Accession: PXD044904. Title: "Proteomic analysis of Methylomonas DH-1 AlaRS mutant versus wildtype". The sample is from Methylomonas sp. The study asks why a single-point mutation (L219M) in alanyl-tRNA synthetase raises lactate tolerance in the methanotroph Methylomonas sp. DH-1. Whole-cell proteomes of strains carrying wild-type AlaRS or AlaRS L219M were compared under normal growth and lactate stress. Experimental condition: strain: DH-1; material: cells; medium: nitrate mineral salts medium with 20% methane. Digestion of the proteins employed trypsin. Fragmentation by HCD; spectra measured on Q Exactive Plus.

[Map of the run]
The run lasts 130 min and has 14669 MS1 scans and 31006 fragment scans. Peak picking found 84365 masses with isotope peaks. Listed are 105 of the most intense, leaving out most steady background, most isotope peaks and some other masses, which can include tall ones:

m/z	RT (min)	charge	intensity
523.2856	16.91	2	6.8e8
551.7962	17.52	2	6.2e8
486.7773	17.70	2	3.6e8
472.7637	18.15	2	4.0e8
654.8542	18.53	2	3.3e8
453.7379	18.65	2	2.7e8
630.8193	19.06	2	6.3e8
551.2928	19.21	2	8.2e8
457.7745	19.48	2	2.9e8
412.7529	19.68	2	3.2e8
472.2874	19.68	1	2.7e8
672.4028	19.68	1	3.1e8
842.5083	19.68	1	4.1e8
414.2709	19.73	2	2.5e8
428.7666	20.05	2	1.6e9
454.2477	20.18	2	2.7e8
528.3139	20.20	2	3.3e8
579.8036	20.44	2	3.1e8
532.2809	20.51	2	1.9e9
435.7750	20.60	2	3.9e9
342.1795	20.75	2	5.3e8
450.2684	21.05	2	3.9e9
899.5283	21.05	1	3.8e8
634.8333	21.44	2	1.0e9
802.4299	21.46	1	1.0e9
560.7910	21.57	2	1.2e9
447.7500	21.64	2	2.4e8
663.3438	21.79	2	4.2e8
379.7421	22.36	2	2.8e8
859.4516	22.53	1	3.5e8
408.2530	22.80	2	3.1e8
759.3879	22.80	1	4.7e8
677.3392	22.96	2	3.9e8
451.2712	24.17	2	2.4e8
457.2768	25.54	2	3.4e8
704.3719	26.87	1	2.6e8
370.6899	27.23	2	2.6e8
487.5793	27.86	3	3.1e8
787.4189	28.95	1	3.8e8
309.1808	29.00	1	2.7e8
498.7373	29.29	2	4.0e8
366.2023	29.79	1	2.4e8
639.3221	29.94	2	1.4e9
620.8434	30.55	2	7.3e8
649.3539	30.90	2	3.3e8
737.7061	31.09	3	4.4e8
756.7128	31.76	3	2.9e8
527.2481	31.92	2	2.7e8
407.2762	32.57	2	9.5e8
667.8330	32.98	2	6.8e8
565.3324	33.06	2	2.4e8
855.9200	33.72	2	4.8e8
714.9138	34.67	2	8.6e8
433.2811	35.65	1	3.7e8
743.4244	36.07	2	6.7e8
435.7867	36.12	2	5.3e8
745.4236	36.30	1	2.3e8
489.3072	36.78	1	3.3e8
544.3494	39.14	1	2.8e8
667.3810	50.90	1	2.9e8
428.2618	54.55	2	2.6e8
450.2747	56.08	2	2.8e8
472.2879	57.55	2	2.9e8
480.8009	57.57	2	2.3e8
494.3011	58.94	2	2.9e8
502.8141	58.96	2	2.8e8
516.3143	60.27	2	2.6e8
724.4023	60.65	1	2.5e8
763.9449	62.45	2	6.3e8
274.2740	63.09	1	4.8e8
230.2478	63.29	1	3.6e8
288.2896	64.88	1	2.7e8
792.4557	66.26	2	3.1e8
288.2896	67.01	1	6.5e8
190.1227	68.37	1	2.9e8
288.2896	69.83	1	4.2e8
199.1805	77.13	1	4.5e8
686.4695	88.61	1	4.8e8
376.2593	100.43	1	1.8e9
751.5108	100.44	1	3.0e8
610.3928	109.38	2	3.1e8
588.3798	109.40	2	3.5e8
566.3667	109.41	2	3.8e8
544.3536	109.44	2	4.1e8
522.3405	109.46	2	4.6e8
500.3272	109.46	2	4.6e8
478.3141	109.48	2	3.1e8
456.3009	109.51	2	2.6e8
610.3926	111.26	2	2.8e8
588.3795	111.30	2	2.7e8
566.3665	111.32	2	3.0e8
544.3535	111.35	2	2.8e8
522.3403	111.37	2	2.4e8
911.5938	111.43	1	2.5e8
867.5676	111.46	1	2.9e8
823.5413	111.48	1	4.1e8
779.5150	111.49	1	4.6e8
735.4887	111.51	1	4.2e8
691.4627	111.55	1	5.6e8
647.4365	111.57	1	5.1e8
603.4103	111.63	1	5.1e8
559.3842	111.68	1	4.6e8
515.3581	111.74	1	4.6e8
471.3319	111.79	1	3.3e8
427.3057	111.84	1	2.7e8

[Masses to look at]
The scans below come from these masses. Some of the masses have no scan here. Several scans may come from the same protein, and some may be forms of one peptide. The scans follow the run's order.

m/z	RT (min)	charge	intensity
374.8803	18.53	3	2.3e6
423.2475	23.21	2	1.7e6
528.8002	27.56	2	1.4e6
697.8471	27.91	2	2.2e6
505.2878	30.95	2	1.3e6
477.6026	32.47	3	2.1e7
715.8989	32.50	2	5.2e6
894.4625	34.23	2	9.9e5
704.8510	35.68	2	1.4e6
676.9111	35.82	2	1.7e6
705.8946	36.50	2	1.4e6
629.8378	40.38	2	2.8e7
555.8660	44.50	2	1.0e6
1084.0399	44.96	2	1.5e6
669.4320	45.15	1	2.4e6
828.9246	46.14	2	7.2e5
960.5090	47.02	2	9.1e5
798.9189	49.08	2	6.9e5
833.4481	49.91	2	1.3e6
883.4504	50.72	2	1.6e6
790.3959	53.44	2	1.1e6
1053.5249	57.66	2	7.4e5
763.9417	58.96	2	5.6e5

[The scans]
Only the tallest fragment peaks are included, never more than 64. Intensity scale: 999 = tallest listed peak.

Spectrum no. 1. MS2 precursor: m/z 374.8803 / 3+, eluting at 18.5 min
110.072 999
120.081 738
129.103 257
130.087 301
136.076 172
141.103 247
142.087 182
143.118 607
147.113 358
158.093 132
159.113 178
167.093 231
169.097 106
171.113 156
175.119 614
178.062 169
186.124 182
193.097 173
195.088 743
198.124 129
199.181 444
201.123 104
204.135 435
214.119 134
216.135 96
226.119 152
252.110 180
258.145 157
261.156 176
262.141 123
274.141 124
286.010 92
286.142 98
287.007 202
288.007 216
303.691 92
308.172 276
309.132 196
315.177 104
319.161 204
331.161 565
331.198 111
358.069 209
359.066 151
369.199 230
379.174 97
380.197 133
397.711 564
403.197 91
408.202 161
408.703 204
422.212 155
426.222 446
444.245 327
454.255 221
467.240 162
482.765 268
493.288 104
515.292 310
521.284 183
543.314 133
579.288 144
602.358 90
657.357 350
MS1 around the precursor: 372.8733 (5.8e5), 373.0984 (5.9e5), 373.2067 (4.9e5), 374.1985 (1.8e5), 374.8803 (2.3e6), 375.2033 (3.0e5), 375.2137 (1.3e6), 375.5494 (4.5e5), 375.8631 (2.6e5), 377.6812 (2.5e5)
Peptide: HGLVNLGGDIK [tentative, 50%]
Protein: FAD:protein FMN transferase (A1356_04585, A0AA91DFX6, Methylomonas koyamae), if the peptide is right
Fragment ions: 110.07 (imm. H), 195.09 (b2+), 147.11 (y1+), 130.09 (y1-NH3+), 308.17 (b3+), 129.10 (y1-H2O+), 167.09 (a2+), 521.28 (b5+), 493.29 (y10++), 286.14 (internal GDI)

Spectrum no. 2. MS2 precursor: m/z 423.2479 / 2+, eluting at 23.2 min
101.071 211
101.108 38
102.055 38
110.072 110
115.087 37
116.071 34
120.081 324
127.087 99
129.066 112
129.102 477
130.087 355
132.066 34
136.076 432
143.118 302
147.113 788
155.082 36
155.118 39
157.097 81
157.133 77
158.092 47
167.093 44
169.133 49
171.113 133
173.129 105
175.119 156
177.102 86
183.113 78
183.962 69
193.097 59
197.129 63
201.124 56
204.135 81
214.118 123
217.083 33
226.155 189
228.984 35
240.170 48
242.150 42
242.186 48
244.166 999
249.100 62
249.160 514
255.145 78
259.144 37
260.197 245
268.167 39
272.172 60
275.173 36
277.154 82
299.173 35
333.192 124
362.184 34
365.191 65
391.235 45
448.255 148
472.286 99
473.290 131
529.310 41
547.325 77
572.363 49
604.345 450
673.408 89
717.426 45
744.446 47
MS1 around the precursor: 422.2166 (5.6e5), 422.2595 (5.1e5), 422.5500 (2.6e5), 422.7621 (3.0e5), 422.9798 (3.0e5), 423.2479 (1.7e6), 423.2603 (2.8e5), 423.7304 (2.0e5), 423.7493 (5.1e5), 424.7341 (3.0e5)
Peptide: GAIGVGFPK [confident, 99%]
Protein: Uncharacterized protein (A1507_15430, A0A177N8T2, Methylomonas koyamae)
Fragment ions: 244.17 (y2+), 147.11 (y1+), 129.10 (y1-H2O+), 604.35 (y6+), 130.09 (y1-NH3+), 120.08 (imm. F), 143.12 (internal IG-CO), 101.07 (a2+), 226.16 (y2-H2O+), 448.26 (y4+), 171.11 (internal IG), 214.12 (internal GVG), 129.07 (b2+), 157.10 (internal GV), 547.33 (y5+), 391.24 (y3+), 717.43 (y7+), 242.15 (b3+), 101.11 (imm. K), 299.17 (b4+)

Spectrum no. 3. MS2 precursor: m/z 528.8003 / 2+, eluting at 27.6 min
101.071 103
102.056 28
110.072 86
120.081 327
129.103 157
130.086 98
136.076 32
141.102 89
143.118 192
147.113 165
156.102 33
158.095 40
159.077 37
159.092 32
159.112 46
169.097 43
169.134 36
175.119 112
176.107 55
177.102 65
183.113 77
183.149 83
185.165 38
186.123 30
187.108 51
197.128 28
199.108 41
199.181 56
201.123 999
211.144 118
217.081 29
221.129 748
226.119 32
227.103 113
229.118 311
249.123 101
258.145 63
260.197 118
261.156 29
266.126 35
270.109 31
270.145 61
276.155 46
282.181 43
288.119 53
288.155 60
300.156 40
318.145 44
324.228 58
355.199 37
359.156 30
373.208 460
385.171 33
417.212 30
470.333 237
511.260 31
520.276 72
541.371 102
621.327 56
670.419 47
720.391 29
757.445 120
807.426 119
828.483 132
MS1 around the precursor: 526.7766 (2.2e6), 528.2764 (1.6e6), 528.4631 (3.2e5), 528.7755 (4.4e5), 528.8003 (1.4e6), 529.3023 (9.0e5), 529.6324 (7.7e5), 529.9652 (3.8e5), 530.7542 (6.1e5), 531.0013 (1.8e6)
Peptide: DLASEAPIIK [confident, 99%]
Protein: Type II secretion system protein E (A1507_12275, A0A177NGJ0, Methylomonas koyamae)
Fragment ions: 201.12 (a2+), 229.12 (b2+), 470.33 (y4+), 147.11 (y1+), 129.10 (y1-H2O+), 828.48 (y8+), 757.45 (y7+), 260.20 (y2+), 541.37 (y5+), 130.09 (y1-NH3+), 324.23 (internal PII), 288.12 (internal ASE), 670.42 (y6+), 282.18 (internal API), 300.16 (b3+), 385.17 (internal SEAP), 270.11 (internal ASE-H2O), 359.16 (internal ASEA), 102.06 (imm. E)
Likely also present: TFSVTFPEK, 2+, precursor 528.27. Ions: 249.12 (b2+), 276.16 (y2+), 373.21 (y3+), 520.28 (y4+), 621.33 (y5+), 720.39 (y6+), 807.43 (y7+)

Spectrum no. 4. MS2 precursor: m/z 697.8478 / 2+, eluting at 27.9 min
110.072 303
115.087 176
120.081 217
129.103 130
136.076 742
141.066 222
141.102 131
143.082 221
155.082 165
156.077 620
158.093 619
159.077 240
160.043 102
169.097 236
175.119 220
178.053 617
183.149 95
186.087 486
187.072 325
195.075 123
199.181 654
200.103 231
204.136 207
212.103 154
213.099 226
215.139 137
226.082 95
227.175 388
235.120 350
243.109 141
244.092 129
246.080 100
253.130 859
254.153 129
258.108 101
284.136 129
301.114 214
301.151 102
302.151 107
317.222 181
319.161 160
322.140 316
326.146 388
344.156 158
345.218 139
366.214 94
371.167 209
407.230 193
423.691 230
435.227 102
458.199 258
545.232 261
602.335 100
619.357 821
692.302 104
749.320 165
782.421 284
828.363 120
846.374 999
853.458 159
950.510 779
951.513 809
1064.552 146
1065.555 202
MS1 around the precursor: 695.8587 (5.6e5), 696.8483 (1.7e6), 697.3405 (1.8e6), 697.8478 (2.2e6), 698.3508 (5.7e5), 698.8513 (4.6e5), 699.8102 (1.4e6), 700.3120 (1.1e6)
Peptide: AAGENPAYPLSFR selected as M+2 [fairly confident, 85%]
Protein: Uncharacterized protein (A1507_15430, A0A177N8T2, Methylomonas koyamae)
Fragment ions: 619.36 (y5+), 951.51 (y8+ isotope), 950.51 (y8+), 136.08 (imm. Y), 158.09 (y1-NH3+), 782.42 (y6+), 200.10 (b3+), 143.08 (b2+), 175.12 (y1+), 120.08 (imm. F), 301.11 (internal GEN), 1065.56 (y9+ isotope), 115.09 (a2+), 853.46 (y7+), 1064.55 (y9+), 258.11 (internal AGE), 602.34 (y5-NH3+)

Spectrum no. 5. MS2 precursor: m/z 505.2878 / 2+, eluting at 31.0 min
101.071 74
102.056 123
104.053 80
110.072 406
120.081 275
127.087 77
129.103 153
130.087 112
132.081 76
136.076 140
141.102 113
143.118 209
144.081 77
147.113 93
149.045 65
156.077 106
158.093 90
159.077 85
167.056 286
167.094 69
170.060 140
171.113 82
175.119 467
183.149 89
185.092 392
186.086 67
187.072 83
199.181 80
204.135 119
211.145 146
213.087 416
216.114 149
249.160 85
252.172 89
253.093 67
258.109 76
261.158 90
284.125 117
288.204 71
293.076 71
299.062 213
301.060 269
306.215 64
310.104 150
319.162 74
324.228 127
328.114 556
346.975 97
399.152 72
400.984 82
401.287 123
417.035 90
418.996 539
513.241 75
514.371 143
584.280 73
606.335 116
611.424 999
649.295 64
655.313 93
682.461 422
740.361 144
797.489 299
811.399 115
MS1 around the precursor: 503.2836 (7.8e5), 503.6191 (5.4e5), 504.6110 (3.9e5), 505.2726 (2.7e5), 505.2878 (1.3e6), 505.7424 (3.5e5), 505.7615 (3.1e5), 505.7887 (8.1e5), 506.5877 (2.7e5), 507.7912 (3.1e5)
Peptide: DPDAPLLIR [confident, 99%]
Protein: Glycosyltransferase subfamily 4-like N-terminal domain-containing protein (A1507_16365, A0A177N738, Methylomonas koyamae)
Fragment ions: 611.42 (y5+), 328.11 (b3+), 175.12 (y1+), 682.46 (y6+), 213.09 (b2+), 185.09 (a2+), 797.49 (y7+), 310.10 (b3-H2O+), 211.15 (internal PL), 514.37 (y4+), 324.23 (internal PLL), 401.29 (y3+), 284.13 (internal PDA), 158.09 (y1-NH3+), 183.15 (internal PL-CO), 159.08 (internal DA-CO), 187.07 (internal DA), 399.15 (b4+), 288.20 (y2+), 306.22 (y5++)

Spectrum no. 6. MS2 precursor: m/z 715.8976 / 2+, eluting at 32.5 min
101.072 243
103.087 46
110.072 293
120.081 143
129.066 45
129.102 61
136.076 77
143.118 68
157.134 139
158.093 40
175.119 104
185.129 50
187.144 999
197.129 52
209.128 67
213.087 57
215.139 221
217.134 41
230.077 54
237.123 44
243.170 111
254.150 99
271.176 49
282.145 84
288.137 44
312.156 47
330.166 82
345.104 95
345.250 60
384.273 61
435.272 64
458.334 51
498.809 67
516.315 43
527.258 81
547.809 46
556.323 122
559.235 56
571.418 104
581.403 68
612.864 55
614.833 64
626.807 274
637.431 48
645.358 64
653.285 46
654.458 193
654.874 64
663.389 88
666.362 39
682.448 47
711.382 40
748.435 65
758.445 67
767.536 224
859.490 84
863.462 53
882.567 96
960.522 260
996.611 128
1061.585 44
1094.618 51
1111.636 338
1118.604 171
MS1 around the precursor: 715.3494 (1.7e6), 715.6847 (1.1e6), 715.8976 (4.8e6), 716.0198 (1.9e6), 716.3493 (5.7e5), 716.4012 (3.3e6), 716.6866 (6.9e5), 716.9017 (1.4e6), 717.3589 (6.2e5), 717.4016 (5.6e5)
Peptide: ALQGTTTLEEVLR [confident, 99%]
Protein: Type II secretion system protein E (A1507_12275, A0A177NGJ0, Methylomonas koyamae)
Fragment ions: 101.07 (imm. Q), 1118.60 (y10+), 157.13 (a2+), 175.12 (y1+), 859.49 (y7+), 758.45 (y6+), 614.83 (y11-H2O++), 645.36 (y5+), 185.13 (b2+), 271.18 (y2-NH3+), 1061.59 (y9+), 516.32 (y4+), 158.09 (y1-NH3+)

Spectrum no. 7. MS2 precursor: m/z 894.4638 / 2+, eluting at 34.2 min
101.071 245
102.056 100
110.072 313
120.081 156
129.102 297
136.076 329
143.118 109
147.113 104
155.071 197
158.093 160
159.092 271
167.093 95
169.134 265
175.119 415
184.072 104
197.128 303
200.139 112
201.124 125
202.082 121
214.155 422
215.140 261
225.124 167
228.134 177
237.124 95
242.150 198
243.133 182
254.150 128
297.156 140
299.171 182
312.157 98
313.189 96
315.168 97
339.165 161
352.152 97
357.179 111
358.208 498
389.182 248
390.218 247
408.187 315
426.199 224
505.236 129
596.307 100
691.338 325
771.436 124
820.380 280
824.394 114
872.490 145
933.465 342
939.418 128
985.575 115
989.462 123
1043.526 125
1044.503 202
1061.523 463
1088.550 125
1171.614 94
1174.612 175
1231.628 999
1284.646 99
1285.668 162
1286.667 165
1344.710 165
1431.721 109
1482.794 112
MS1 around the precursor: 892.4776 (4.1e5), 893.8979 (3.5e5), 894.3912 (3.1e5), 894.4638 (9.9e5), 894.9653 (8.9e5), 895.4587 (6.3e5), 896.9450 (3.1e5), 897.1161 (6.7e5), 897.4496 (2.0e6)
Peptide: ELNSLGIQLESVDNTR [confident, 99%]
Protein: guanosine-3',5'-bis(diphosphate) 3'-diphosphatase (A1356_12645, A0A291III2, Methylomonas koyamae)
Fragment ions: 1231.63 (y11+), 1061.52 (y9+), 214.16 (internal IQ-CO), 175.12 (y1+), 933.47 (y8+), 691.34 (y6+), 820.38 (y7+), 215.14 (a2+), 101.07 (imm. Q), 426.20 (b4-H2O+), 1044.50 (y9-NH3+), 242.15 (internal IQ), 243.13 (b2+), 299.17 (internal GIQ), 228.13 (internal LN), 1174.61 (y10+), 225.12 (b2-H2O+), 1344.71 (y12+), 339.17 (b3-H2O+), 158.09 (y1-NH3+), 297.16 (internal LNS-H2O), 505.24 (y4+), 201.12 (internal SL), 202.08 (internal NS), 200.14 (internal LN-CO), 357.18 (b3+), 184.07 (internal NS-H2O), 102.06 (a1+), 596.31 (b6-H2O+), 315.17 (internal LNS)

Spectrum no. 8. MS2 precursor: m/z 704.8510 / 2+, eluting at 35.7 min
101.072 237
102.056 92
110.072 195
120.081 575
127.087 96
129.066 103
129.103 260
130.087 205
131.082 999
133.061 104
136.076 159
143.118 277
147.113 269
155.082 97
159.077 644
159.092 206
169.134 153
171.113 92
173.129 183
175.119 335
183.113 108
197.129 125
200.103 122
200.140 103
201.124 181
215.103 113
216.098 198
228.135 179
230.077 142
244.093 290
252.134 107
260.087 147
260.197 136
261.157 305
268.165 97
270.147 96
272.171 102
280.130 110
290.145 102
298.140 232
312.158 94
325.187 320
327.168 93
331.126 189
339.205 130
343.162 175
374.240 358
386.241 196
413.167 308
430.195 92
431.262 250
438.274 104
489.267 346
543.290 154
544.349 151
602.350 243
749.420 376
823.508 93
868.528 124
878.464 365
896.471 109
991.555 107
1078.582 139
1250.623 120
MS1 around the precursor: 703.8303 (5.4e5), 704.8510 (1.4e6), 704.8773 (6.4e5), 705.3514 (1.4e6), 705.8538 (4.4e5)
Peptide: SAGDSLEFIDNLK [confident, 99%]
Protein: guanosine-3',5'-bis(diphosphate) 3'-diphosphatase (A1356_12645, A0A291III2, Methylomonas koyamae)
Fragment ions: 131.08 (a2+), 159.08 (b2+), 120.08 (imm. F), 749.42 (y6+), 878.46 (y7+), 374.24 (y3+), 489.27 (y4+), 244.09 (internal AGD), 147.11 (y1+), 129.10 (y1-H2O+), 602.35 (y5+), 101.07 (internal AG-CO), 130.09 (y1-NH3+), 216.10 (b3+), 331.13 (b4+), 173.13 (internal SL-CO), 201.12 (internal SL), 228.14 (internal NL), 343.16 (internal IDN), 260.09 (internal GDS), 230.08 (internal DN), 1078.58 (y9+), 260.20 (y2+), 1250.62 (y11+), 183.11 (internal SL-H2O), 991.56 (y8+), 129.07 (internal AG), 200.14 (internal NL-CO), 102.06 (imm. E)

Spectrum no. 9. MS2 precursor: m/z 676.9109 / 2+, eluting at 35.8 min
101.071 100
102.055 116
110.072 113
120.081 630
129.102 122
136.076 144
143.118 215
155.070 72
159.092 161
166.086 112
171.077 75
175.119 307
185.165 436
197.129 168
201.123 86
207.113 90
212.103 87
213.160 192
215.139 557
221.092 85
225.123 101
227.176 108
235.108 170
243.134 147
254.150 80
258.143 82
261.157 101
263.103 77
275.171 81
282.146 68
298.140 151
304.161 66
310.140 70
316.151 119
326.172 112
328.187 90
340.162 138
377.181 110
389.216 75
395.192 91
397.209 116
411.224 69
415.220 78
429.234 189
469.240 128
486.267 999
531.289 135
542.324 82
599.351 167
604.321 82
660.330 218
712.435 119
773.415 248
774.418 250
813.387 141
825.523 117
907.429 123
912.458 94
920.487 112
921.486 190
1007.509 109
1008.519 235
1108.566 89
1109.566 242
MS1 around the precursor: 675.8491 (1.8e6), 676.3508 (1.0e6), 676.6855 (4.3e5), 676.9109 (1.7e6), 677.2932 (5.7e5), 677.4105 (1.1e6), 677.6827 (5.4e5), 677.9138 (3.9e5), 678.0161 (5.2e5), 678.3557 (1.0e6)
Peptide: LVDSLIIIPNQK [confident, 99%]
Protein: Cell division protein FtsZ (ftsZ, A0A177MBL5, Methylomonas methanica)
Fragment ions: 486.27 (y4+), 185.17 (a2+), 213.16 (b2+), 429.23 (internal DSLI), 599.35 (y5+), 298.14 (internal DSL-H2O), 340.16 (internal PNQ), 469.24 (y4-NH3+), 129.10 (y1-H2O+), 316.15 (internal DSL), 712.44 (y6+), 825.52 (y7+), 397.21 (b4-H2O+), 101.07 (imm. Q), 328.19 (b3+), 258.14 (y2-NH3+), 275.17 (y2+), 415.22 (b4+), 389.22 (y3+)
Likely also present: ELTSFLEQVER, 2+, precursor 675.85. Ions: 175.12 (y1+), 243.13 (b2+), 304.16 (y2+), 531.29 (y4+), 660.33 (y5+), 773.42 (y6+), 920.49 (y7+), 1007.51 (y8+), 1108.57 (y9+)

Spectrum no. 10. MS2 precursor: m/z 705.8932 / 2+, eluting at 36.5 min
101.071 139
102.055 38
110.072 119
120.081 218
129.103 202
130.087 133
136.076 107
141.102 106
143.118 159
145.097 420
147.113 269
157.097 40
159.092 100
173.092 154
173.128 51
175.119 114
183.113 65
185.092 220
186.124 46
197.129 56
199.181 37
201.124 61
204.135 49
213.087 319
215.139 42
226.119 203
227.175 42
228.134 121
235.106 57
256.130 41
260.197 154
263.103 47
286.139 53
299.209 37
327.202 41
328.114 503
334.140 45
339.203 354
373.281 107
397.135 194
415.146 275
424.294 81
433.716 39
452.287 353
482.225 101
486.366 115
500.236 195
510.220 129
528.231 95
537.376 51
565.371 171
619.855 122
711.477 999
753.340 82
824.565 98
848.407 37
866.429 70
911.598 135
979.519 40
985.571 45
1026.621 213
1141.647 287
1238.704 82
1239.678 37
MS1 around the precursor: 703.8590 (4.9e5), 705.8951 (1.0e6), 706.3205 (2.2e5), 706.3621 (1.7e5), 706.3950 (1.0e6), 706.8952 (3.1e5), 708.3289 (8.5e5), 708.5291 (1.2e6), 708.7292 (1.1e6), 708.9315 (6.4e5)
Peptide: TAPDDSLPQLLIK [confident, 99%]
Protein: Type II secretion system protein E (A1507_12275, A0A177NGJ0, Methylomonas koyamae)
Fragment ions: 711.48 (y6+), 328.11 (internal PDD), 145.10 (a2+), 339.20 (internal LPQ), 452.29 (internal LPQL), 1141.65 (y10+), 415.15 (internal PDDS), 147.11 (y1+), 1026.62 (y9+), 129.10 (y1-H2O+), 565.37 (internal PQLLI), 260.20 (y2+), 173.09 (b2+), 101.07 (imm. Q), 911.60 (y8+), 130.09 (y1-NH3+), 619.86 (y11++), 486.37 (y4+), 373.28 (y3+), 824.57 (y7+), 528.23 (internal PDDSL), 1238.70 (y11+)

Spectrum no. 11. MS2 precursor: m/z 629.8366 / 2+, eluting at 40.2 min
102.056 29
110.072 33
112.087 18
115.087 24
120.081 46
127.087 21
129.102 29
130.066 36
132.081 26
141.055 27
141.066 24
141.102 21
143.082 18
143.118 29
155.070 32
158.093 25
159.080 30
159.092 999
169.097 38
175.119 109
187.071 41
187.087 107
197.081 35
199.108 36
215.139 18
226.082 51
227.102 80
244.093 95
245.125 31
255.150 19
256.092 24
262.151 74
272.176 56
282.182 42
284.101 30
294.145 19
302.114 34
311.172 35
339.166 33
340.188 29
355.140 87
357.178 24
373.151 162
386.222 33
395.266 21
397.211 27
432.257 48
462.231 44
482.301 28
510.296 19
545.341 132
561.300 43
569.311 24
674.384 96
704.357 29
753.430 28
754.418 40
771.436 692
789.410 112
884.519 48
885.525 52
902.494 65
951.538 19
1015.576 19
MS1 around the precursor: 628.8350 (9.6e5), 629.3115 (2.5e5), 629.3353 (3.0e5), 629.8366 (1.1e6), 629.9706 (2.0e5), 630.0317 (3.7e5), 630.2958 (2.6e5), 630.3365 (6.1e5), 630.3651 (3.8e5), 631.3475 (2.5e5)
Peptide: ENLLDLVAESR [confident, 99%]
Protein: Uncharacterized protein (A1356_08895, A0AA91I616, Methylomonas koyamae)
Fragment ions: 789.41 (y7+), 175.12 (y1+), 674.38 (y6+), 244.09 (b2+), 262.15 (y2+), 902.49 (y8+), 226.08 (b2-H2O+), 462.23 (y4+), 561.30 (y5+), 339.17 (b3-H2O+), 245.13 (y2-NH3+), 102.06 (a1+), 158.09 (y1-NH3+), 357.18 (b3+), 1015.58 (y9+), 112.09 (imm. R-NH3)

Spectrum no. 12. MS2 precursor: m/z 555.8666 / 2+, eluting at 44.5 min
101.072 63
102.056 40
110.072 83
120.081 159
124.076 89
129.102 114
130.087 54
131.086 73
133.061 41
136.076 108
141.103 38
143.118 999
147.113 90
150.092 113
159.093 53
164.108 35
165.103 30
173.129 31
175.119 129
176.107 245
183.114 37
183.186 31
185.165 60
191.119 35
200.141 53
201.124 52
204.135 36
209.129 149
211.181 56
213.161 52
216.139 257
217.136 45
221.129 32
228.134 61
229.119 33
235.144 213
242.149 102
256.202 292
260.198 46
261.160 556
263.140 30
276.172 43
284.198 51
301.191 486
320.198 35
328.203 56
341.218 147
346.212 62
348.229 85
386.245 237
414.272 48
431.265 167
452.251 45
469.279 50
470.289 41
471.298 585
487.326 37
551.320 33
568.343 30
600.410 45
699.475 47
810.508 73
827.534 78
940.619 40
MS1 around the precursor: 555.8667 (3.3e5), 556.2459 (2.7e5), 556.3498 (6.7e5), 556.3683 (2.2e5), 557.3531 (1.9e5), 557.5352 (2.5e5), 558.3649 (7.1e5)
Peptide: [+57.0215]-ILQVLQVLK [leaning, 75%]
Protein: guanosine-3',5'-bis(diphosphate) 3'-diphosphatase (A1356_12645, A0A291III2, Methylomonas koyamae), if the peptide is right
Fragment ions: 143.12 (a1+), 256.20 (a2+), 341.22 (internal LQV), 129.10 (y1-H2O+), 147.11 (y1+), 827.53 (y7+), 810.51 (y7-NH3+), 101.07 (imm. Q), 130.09 (y1-NH3+), 284.20 (b2+), 469.28 (internal QVLQ), 414.27 (y7++), 699.48 (y6+), 260.20 (y2+), 600.41 (y5+), 940.62 (y8+), 487.33 (y4+)

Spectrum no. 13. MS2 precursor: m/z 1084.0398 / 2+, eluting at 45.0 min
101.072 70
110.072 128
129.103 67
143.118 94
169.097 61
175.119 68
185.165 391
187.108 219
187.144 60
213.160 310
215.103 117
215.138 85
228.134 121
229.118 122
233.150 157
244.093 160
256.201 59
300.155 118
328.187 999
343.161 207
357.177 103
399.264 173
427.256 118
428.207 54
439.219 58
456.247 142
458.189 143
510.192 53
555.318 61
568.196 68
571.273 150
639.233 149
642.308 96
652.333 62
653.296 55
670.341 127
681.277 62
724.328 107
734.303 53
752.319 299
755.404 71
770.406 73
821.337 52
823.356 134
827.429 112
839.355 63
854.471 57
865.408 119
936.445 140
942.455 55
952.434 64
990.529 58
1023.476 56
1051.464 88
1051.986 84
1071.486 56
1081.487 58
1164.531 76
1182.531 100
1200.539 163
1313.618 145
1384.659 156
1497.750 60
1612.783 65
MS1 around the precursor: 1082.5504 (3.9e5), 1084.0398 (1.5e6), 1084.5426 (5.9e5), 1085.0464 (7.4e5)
Peptide: VLDVQDLAIEEDGHALSETL [confident, 99%]
Protein: Flagellar motor protein MotA (A1353_01545, A0A177M543, Methylomonas methanica)
Fragment ions: 328.19 (b3+), 185.17 (a2+), 213.16 (b2+), 187.11 (internal DV-CO), 343.16 (internal DVQ), 399.26 (a4+), 1200.54 (y11+), 244.09 (internal QD), 233.15 (y2+), 1384.66 (y13+), 1313.62 (y12+), 458.19 (internal DVQD), 456.25 (internal LDVQ), 110.07 (imm. H), 670.34 (b6+), 229.12 (internal LD), 228.13 (internal VQ), 427.26 (b4+), 300.16 (internal DLA), 215.10 (internal DV), 827.43 (y8+), 357.18 (internal QDL), 1182.53 (y11-H2O+), 215.14 (y2-H2O+), 770.41 (y7+), 101.07 (imm. Q), 1612.78 (y15+), 652.33 (b6-H2O+), 555.32 (b5+), 1497.75 (y14+), 854.47 (b8+), 1071.49 (y10+), 942.46 (y9+)

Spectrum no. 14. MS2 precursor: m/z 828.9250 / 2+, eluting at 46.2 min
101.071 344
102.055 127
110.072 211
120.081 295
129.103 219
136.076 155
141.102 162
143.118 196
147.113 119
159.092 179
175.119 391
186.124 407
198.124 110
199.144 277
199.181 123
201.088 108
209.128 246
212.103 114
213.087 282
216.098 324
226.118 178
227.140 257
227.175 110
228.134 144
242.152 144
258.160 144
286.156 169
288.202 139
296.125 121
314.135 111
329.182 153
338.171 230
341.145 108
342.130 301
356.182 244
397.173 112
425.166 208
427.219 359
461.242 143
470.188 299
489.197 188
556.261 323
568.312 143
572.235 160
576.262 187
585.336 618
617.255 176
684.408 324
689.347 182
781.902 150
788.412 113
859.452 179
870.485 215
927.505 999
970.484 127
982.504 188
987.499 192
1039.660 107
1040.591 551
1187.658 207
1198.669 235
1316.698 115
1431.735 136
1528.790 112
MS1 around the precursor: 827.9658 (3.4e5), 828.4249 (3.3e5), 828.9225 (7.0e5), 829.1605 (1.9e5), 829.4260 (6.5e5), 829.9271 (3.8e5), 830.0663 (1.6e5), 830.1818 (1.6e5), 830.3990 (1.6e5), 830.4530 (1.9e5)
Peptide: [+57.0215]-APDEFLGWVPLAER [fairly confident, 85%]
Protein: Glycosyltransferase subfamily 4-like N-terminal domain-containing protein (A1507_16365, A0A177N738, Methylomonas koyamae)
Fragment ions: 927.51 (y8+), 585.34 (y5+), 1040.59 (y9+), 175.12 (y1+), 101.07 (a1+), 684.41 (y6+), 342.13 (internal PDE), 470.19 (b4+), 120.08 (imm. F), 213.09 (internal PD), 870.49 (y7+), 1187.66 (y10+), 489.20 (internal PDEF), 159.09 (imm. W), 226.12 (b2+), 617.26 (b5+), 286.16 (internal WV), 258.16 (internal WV-CO), 568.31 (y5-NH3+), 1431.74 (y12+), 102.06 (imm. E), 1316.70 (y11+), 1528.79 (y13+), 198.12 (a2+), 201.09 (internal AE), 341.15 (b3+)

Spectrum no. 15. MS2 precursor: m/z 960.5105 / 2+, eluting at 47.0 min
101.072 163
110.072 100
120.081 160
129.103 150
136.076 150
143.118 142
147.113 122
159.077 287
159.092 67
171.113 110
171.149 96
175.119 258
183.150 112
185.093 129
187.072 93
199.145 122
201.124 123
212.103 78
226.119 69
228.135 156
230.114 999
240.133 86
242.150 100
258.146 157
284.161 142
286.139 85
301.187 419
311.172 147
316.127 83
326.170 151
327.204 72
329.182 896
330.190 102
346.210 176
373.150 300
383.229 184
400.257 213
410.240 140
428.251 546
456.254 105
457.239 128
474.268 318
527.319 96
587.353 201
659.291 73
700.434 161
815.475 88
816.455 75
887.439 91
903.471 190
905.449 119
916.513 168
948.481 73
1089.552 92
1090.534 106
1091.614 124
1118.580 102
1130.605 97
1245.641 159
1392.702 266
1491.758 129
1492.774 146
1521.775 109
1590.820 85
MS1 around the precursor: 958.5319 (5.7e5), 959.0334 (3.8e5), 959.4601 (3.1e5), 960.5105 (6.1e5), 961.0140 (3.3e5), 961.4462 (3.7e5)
Peptide: TGAVVVFDDVTDLIQAQK selected as M+1 [confident, 99%]
Protein: histidine kinase (A1353_02380, A0A177M103, Methylomonas methanica)
Fragment ions: 230.11 (b3+), 329.18 (b4+), 428.25 (b5+), 301.19 (a4+), 474.27 (y4+), 159.08 (b2+), 1392.70 (y12+), 400.26 (a5+), 587.35 (y5+), 346.21 (y3+), 916.51 (y8+), 101.07 (imm. Q), 700.43 (y6+), 120.08 (imm. F), 1245.64 (y11+), 258.15 (y2-NH3+), 228.14 (internal GAV), 129.10 (y1-H2O+), 311.17 (b4-H2O+), 1492.77 (y13+ isotope), 143.12 (internal AV-CO), 410.24 (b5-H2O+), 1491.76 (y13+), 457.24 (y4-NH3+), 201.12 (internal VT), 147.11 (y1+), 199.15 (internal VV), 171.11 (internal AV), 456.25 (y4-H2O+), 242.15 (internal IQ), 1130.61 (y10+), 171.15 (internal VV-CO), 527.32 (b6+), 212.10 (b3-H2O+), 327.20 (internal GAVV)

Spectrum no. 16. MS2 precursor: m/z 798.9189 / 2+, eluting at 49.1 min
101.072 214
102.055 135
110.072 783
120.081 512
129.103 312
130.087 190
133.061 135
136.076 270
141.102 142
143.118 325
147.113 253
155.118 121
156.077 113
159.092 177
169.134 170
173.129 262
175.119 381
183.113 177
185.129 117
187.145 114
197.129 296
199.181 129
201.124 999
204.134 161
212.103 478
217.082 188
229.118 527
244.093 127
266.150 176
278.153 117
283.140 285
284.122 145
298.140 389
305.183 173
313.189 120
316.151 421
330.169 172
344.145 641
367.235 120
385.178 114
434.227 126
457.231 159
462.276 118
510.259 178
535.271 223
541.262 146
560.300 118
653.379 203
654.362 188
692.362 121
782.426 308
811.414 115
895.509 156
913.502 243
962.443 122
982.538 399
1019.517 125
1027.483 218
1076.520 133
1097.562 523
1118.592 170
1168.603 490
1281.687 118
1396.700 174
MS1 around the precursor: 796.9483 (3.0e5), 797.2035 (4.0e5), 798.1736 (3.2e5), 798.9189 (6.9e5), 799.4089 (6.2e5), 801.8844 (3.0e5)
Peptide: VTDLADSIEFAFIR [confident, 99%]
Protein: histidine kinase (A1353_02380, A0A177M103, Methylomonas methanica)
Fragment ions: 201.12 (b2+), 1097.56 (y9+), 120.08 (imm. F), 1168.60 (y10+), 316.15 (b3+), 982.54 (y8+), 298.14 (b3-H2O+), 175.12 (y1+), 782.43 (y6+), 173.13 (a2+), 653.38 (y5+), 183.11 (b2-H2O+), 330.17 (internal TDL), 895.51 (y7+), 102.06 (imm. E), 1281.69 (y11+)

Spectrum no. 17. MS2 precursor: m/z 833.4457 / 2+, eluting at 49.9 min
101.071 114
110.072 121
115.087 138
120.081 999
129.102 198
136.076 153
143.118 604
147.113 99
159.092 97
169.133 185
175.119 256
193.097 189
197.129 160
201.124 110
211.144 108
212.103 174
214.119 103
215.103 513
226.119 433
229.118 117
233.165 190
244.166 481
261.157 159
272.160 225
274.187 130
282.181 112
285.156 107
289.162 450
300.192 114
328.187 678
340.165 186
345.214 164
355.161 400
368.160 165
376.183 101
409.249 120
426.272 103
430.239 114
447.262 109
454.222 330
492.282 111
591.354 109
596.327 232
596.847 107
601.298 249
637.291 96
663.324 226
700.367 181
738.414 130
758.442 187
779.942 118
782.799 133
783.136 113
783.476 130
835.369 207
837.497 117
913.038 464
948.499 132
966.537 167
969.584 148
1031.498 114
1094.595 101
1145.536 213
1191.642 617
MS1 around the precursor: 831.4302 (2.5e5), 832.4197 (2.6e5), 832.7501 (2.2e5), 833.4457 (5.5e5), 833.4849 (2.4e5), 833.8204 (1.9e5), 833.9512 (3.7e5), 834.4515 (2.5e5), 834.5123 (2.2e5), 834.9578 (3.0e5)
Peptide: VDLFPQEVFVFTPK [confident, 99%]
Protein: guanosine-3',5'-bis(diphosphate) 3'-diphosphatase (A1356_12645, A0A291III2, Methylomonas koyamae)
Fragment ions: 120.08 (imm. F), 328.19 (b3+), 1191.64 (y10+), 215.10 (b2+), 244.17 (y2+), 355.16 (internal PQE), 601.30 (internal PQEVF), 596.33 (y10++), 129.10 (y1-H2O+), 700.37 (b6+), 966.54 (y8+), 345.21 (y3+), 738.41 (y6+), 101.07 (imm. Q), 300.19 (a3+), 492.28 (y4+), 591.35 (y5+), 1094.60 (y9+), 147.11 (y1+)

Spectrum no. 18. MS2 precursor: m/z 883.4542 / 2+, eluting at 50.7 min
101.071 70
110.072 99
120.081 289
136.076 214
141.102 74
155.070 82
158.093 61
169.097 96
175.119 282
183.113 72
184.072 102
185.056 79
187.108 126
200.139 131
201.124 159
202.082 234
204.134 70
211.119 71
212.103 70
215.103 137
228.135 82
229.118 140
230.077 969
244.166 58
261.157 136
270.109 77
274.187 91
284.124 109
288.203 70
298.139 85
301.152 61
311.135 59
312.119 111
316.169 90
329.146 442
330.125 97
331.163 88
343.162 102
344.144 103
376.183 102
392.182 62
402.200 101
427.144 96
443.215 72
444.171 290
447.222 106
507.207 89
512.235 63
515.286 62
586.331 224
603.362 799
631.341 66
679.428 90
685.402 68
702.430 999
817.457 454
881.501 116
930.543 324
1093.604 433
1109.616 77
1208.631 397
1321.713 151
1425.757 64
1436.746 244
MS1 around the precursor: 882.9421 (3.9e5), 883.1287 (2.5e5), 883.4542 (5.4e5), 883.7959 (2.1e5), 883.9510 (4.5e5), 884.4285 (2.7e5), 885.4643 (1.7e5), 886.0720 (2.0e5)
Peptide: NDVDLDYLDVPAFLR selected as M+1 [fairly confident, 90%]
Protein: Cell division protein FtsZ (ftsZ, A0A177MBL5, Methylomonas methanica)
Fragment ions: 702.43 (y6+), 230.08 (b2+), 603.36 (y5+), 817.46 (y7+), 329.15 (b3+), 1093.60 (y9+), 1208.63 (y10+), 930.54 (y8+), 444.17 (b4+), 120.08 (imm. F), 175.12 (y1+), 1436.75 (y12+), 202.08 (a2+), 586.33 (y5-NH3+), 136.08 (imm. Y), 201.12 (internal DL-CO), 1321.71 (y11+), 229.12 (internal DL), 215.10 (internal DV), 187.11 (internal DV-CO), 312.12 (b3-NH3+), 344.14 (internal DLD), 169.10 (internal PA), 427.14 (b4-NH3+), 507.21 (internal DLDY), 141.10 (internal PA-CO), 443.22 (internal DVDL), 288.20 (y2+), 685.40 (y6-NH3+), 392.18 (internal LDY), 158.09 (y1-NH3+), 301.15 (a3+), 311.14 (b3-H2O+)

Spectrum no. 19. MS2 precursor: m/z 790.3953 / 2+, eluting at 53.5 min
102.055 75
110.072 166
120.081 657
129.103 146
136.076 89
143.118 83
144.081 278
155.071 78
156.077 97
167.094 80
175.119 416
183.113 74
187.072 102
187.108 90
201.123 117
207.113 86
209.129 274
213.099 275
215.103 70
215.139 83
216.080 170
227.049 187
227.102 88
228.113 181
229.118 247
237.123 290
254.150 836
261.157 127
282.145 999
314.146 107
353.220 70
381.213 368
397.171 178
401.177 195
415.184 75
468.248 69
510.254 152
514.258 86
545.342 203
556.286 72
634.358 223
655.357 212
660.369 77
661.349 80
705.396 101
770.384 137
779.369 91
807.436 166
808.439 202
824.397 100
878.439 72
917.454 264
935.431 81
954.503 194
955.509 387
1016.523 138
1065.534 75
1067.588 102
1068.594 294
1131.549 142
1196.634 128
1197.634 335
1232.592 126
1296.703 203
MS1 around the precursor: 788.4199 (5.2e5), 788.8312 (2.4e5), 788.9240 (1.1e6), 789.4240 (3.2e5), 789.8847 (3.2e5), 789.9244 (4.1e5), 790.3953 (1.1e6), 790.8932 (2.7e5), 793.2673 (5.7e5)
Peptide: ISFTDVFDVYAFR [confident, 99%]
Protein: guanosine-3',5'-bis(diphosphate) 3'-diphosphatase (A1356_12645, A0A291III2, Methylomonas koyamae)
Fragment ions: 120.08 (imm. F), 175.12 (y1+), 917.45 (y7+), 655.36 (y5+), 1131.55 (y9+), 1016.52 (y8+), 770.38 (y6+), 1232.59 (y10+), 201.12 (b2+), 136.08 (imm. Y), 183.11 (b2-H2O+), 556.29 (y4+)

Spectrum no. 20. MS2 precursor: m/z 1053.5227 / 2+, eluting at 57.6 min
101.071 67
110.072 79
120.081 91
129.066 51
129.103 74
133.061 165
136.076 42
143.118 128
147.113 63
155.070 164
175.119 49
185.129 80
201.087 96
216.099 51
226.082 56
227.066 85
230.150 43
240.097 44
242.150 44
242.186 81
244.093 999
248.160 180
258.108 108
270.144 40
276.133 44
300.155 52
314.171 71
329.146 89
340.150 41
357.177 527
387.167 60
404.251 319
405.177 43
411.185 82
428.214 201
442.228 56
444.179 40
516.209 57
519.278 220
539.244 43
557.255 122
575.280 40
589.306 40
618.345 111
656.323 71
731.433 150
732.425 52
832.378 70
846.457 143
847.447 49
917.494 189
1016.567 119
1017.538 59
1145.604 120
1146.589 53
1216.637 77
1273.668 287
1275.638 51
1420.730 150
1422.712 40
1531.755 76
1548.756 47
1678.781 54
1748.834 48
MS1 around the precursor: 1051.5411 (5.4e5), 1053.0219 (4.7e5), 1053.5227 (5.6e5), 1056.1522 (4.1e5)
Peptide: DQLAEQFGAEVADLVDGVTK selected as M+1 [confident, 99%]
Protein: guanosine-3',5'-bis(diphosphate) 3'-diphosphatase (A1356_12645, A0A291III2, Methylomonas koyamae)
Fragment ions: 244.09 (b2+), 357.18 (b3+), 404.25 (y4+), 1273.67 (y13+), 519.28 (y5+), 428.21 (b4+), 917.49 (y9+), 248.16 (y2+), 731.43 (y7+), 1420.73 (y14+), 846.46 (y8+), 557.26 (b5+), 1145.60 (y11+), 1016.57 (y10+), 618.35 (y6+), 258.11 (internal EQ), 201.09 (internal AE), 120.08 (imm. F), 329.15 (internal AEQ), 227.07 (b2-NH3+), 411.19 (b4-NH3+), 185.13 (internal LA), 1216.64 (y12+), 1531.76 (y15-NH3+), 129.10 (y1-H2O+), 314.17 (internal LAE), 832.38 (b7+), 101.07 (imm. Q), 147.11 (y1+), 387.17 (internal EQF-H2O), 442.23 (internal QLAE), 226.08 (b2-H2O+), 300.16 (internal AEV), 129.07 (internal GA), 216.10 (a2+), 276.13 (internal QF), 242.15 (internal QL), 240.10 (internal EQ-H2O), 230.15 (y2-H2O+), 539.24 (b5-H2O+), 405.18 (internal EQF), 340.15 (b3-NH3+)

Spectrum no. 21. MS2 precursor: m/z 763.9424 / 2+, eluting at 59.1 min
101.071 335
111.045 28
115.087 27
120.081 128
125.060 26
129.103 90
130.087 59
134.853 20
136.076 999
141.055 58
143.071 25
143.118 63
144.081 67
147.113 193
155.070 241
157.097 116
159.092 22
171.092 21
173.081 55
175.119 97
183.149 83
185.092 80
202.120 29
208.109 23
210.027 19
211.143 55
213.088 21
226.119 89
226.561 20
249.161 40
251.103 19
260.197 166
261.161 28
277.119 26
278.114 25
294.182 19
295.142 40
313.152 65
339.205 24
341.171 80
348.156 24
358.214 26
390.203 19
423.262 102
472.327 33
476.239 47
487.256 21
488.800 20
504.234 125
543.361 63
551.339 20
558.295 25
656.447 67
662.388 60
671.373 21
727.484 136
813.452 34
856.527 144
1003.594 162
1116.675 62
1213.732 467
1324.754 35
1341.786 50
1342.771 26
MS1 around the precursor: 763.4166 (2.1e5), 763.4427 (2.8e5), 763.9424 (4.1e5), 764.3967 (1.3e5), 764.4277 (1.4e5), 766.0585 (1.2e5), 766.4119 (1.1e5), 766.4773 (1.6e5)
Peptide: SPQPLFEALAAILR selected as M+1 [confident, 99%]
Protein: Glycosyltransferase subfamily 4-like N-terminal domain-containing protein (A1507_16365, A0A177N738, Methylomonas koyamae)
Fragment ions: 1213.73 (y11+), 101.07 (imm. Q), 1003.59 (y9+), 856.53 (y8+), 727.48 (y7+), 120.08 (imm. F), 157.10 (a2+), 175.12 (y1+), 185.09 (b2+), 656.45 (y6+), 313.15 (b3+), 543.36 (y5+), 1116.68 (y10+), 662.39 (y12-H2O++), 1341.79 (y12+), 295.14 (b3-H2O+), 1324.75 (y12-NH3+), 472.33 (y4+), 358.21 (internal PLF), 558.30 (internal PLFEA), 339.21 (internal QPL), 348.16 (internal FEA), 487.26 (internal PLFE), 671.37 (internal PLFEAL), 390.20 (internal LFE)

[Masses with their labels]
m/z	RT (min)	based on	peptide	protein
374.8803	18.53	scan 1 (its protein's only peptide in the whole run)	HGLVNLGGDIK (uncertain)	FAD:protein FMN transferase (A0AA91DFX6), if the peptide is right (rests on one peptide)
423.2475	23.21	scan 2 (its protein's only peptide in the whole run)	GAIGVGFPK	Uncharacterized protein (A0A177N8T2) (rests on one peptide)
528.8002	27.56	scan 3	DLASEAPIIK	Type II secretion system protein E (A0A177NGJ0)
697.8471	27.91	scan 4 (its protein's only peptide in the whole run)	AAGENPAYPLSFR selected as M+2	Uncharacterized protein (A0A177N8T2) (rests on one peptide)
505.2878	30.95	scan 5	DPDAPLLIR	Glycosyltransferase subfamily 4-like N-terminal domain-containing protein (A0A177N738)
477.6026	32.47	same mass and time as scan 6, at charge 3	ALQGTTTLEEVLR	Type II secretion system protein E (A0A177NGJ0)
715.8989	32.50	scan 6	ALQGTTTLEEVLR	Type II secretion system protein E (A0A177NGJ0)
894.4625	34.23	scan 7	ELNSLGIQLESVDNTR	guanosine-3',5'-bis(diphosphate) 3'-diphosphatase (A0A291III2)
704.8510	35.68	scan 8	SAGDSLEFIDNLK	guanosine-3',5'-bis(diphosphate) 3'-diphosphatase (A0A291III2)
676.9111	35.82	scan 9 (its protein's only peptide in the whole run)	LVDSLIIIPNQK	ftsZ (rests on one peptide)
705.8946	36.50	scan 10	TAPDDSLPQLLIK	Type II secretion system protein E (A0A177NGJ0)
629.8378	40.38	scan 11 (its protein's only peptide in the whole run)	ENLLDLVAESR	Uncharacterized protein (A0AA91I616) (rests on one peptide)
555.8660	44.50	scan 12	[+57.0215]-ILQVLQVLK (uncertain)	guanosine-3',5'-bis(diphosphate) 3'-diphosphatase (A0A291III2), if the peptide is right
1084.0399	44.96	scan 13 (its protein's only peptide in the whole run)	VLDVQDLAIEEDGHALSETL	Flagellar motor protein MotA (A0A177M543) (rests on one peptide)
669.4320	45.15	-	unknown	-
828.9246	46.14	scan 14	[+57.0215]-APDEFLGWVPLAER	Glycosyltransferase subfamily 4-like N-terminal domain-containing protein (A0A177N738)
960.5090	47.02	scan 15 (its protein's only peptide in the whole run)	TGAVVVFDDVTDLIQAQK selected as M+1	histidine kinase (A0A177M103) (rests on one peptide)
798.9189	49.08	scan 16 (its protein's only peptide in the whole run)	VTDLADSIEFAFIR	histidine kinase (A0A177M103) (rests on one peptide)
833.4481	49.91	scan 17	VDLFPQEVFVFTPK	guanosine-3',5'-bis(diphosphate) 3'-diphosphatase (A0A291III2)
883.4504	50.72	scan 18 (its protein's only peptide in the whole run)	NDVDLDYLDVPAFLR selected as M+1	ftsZ (rests on one peptide)
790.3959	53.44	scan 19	ISFTDVFDVYAFR	guanosine-3',5'-bis(diphosphate) 3'-diphosphatase (A0A291III2)
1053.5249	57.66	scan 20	DQLAEQFGAEVADLVDGVTK selected as M+1	guanosine-3',5'-bis(diphosphate) 3'-diphosphatase (A0A291III2)
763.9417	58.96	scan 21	SPQPLFEALAAILR selected as M+1	Glycosyltransferase subfamily 4-like N-terminal domain-containing protein (A0A177N738)

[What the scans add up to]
- Scans 2 and 4: 2 peptides of Uncharacterized protein (A1507_15430, A0A177N8T2, Methylomonas koyamae). These scans cover residues 42-50 and 144-156 of its 212 residues.
- Scans 3, 6 and 10: 3 peptides of Type II secretion system protein E (A1507_12275, A0A177NGJ0, Methylomonas koyamae). These scans cover residues 39-51, 179-188 and 553-565 of its 570 residues.
- Scans 5, 14 and 21: 3 peptides of Glycosyltransferase subfamily 4-like N-terminal domain-containing protein (A1507_16365, A0A177N738, Methylomonas koyamae). These scans cover residues 86-99, 218-226 and 236-249 of its 416 residues.
- Scans 7, 8, 17, 19 and 20: 5 peptides of guanosine-3',5'-bis(diphosphate) 3'-diphosphatase (A1356_12645, A0A291III2, Methylomonas koyamae). These scans cover residues 102-121, 271-283, 387-413 and 512-527 of its 727 residues. Scan 12 may belong here too.
- Scans 9 and 18: 2 peptides of Cell division protein FtsZ (ftsZ, A0A177MBL5, Methylomonas methanica). These scans cover residues 157-168 and 368-382 of its 386 residues.
- Scans 15 and 16: 2 peptides of histidine kinase (A1353_02380, A0A177M103, Methylomonas methanica). These scans cover residues 252-265 and 473-490 of its 718 residues.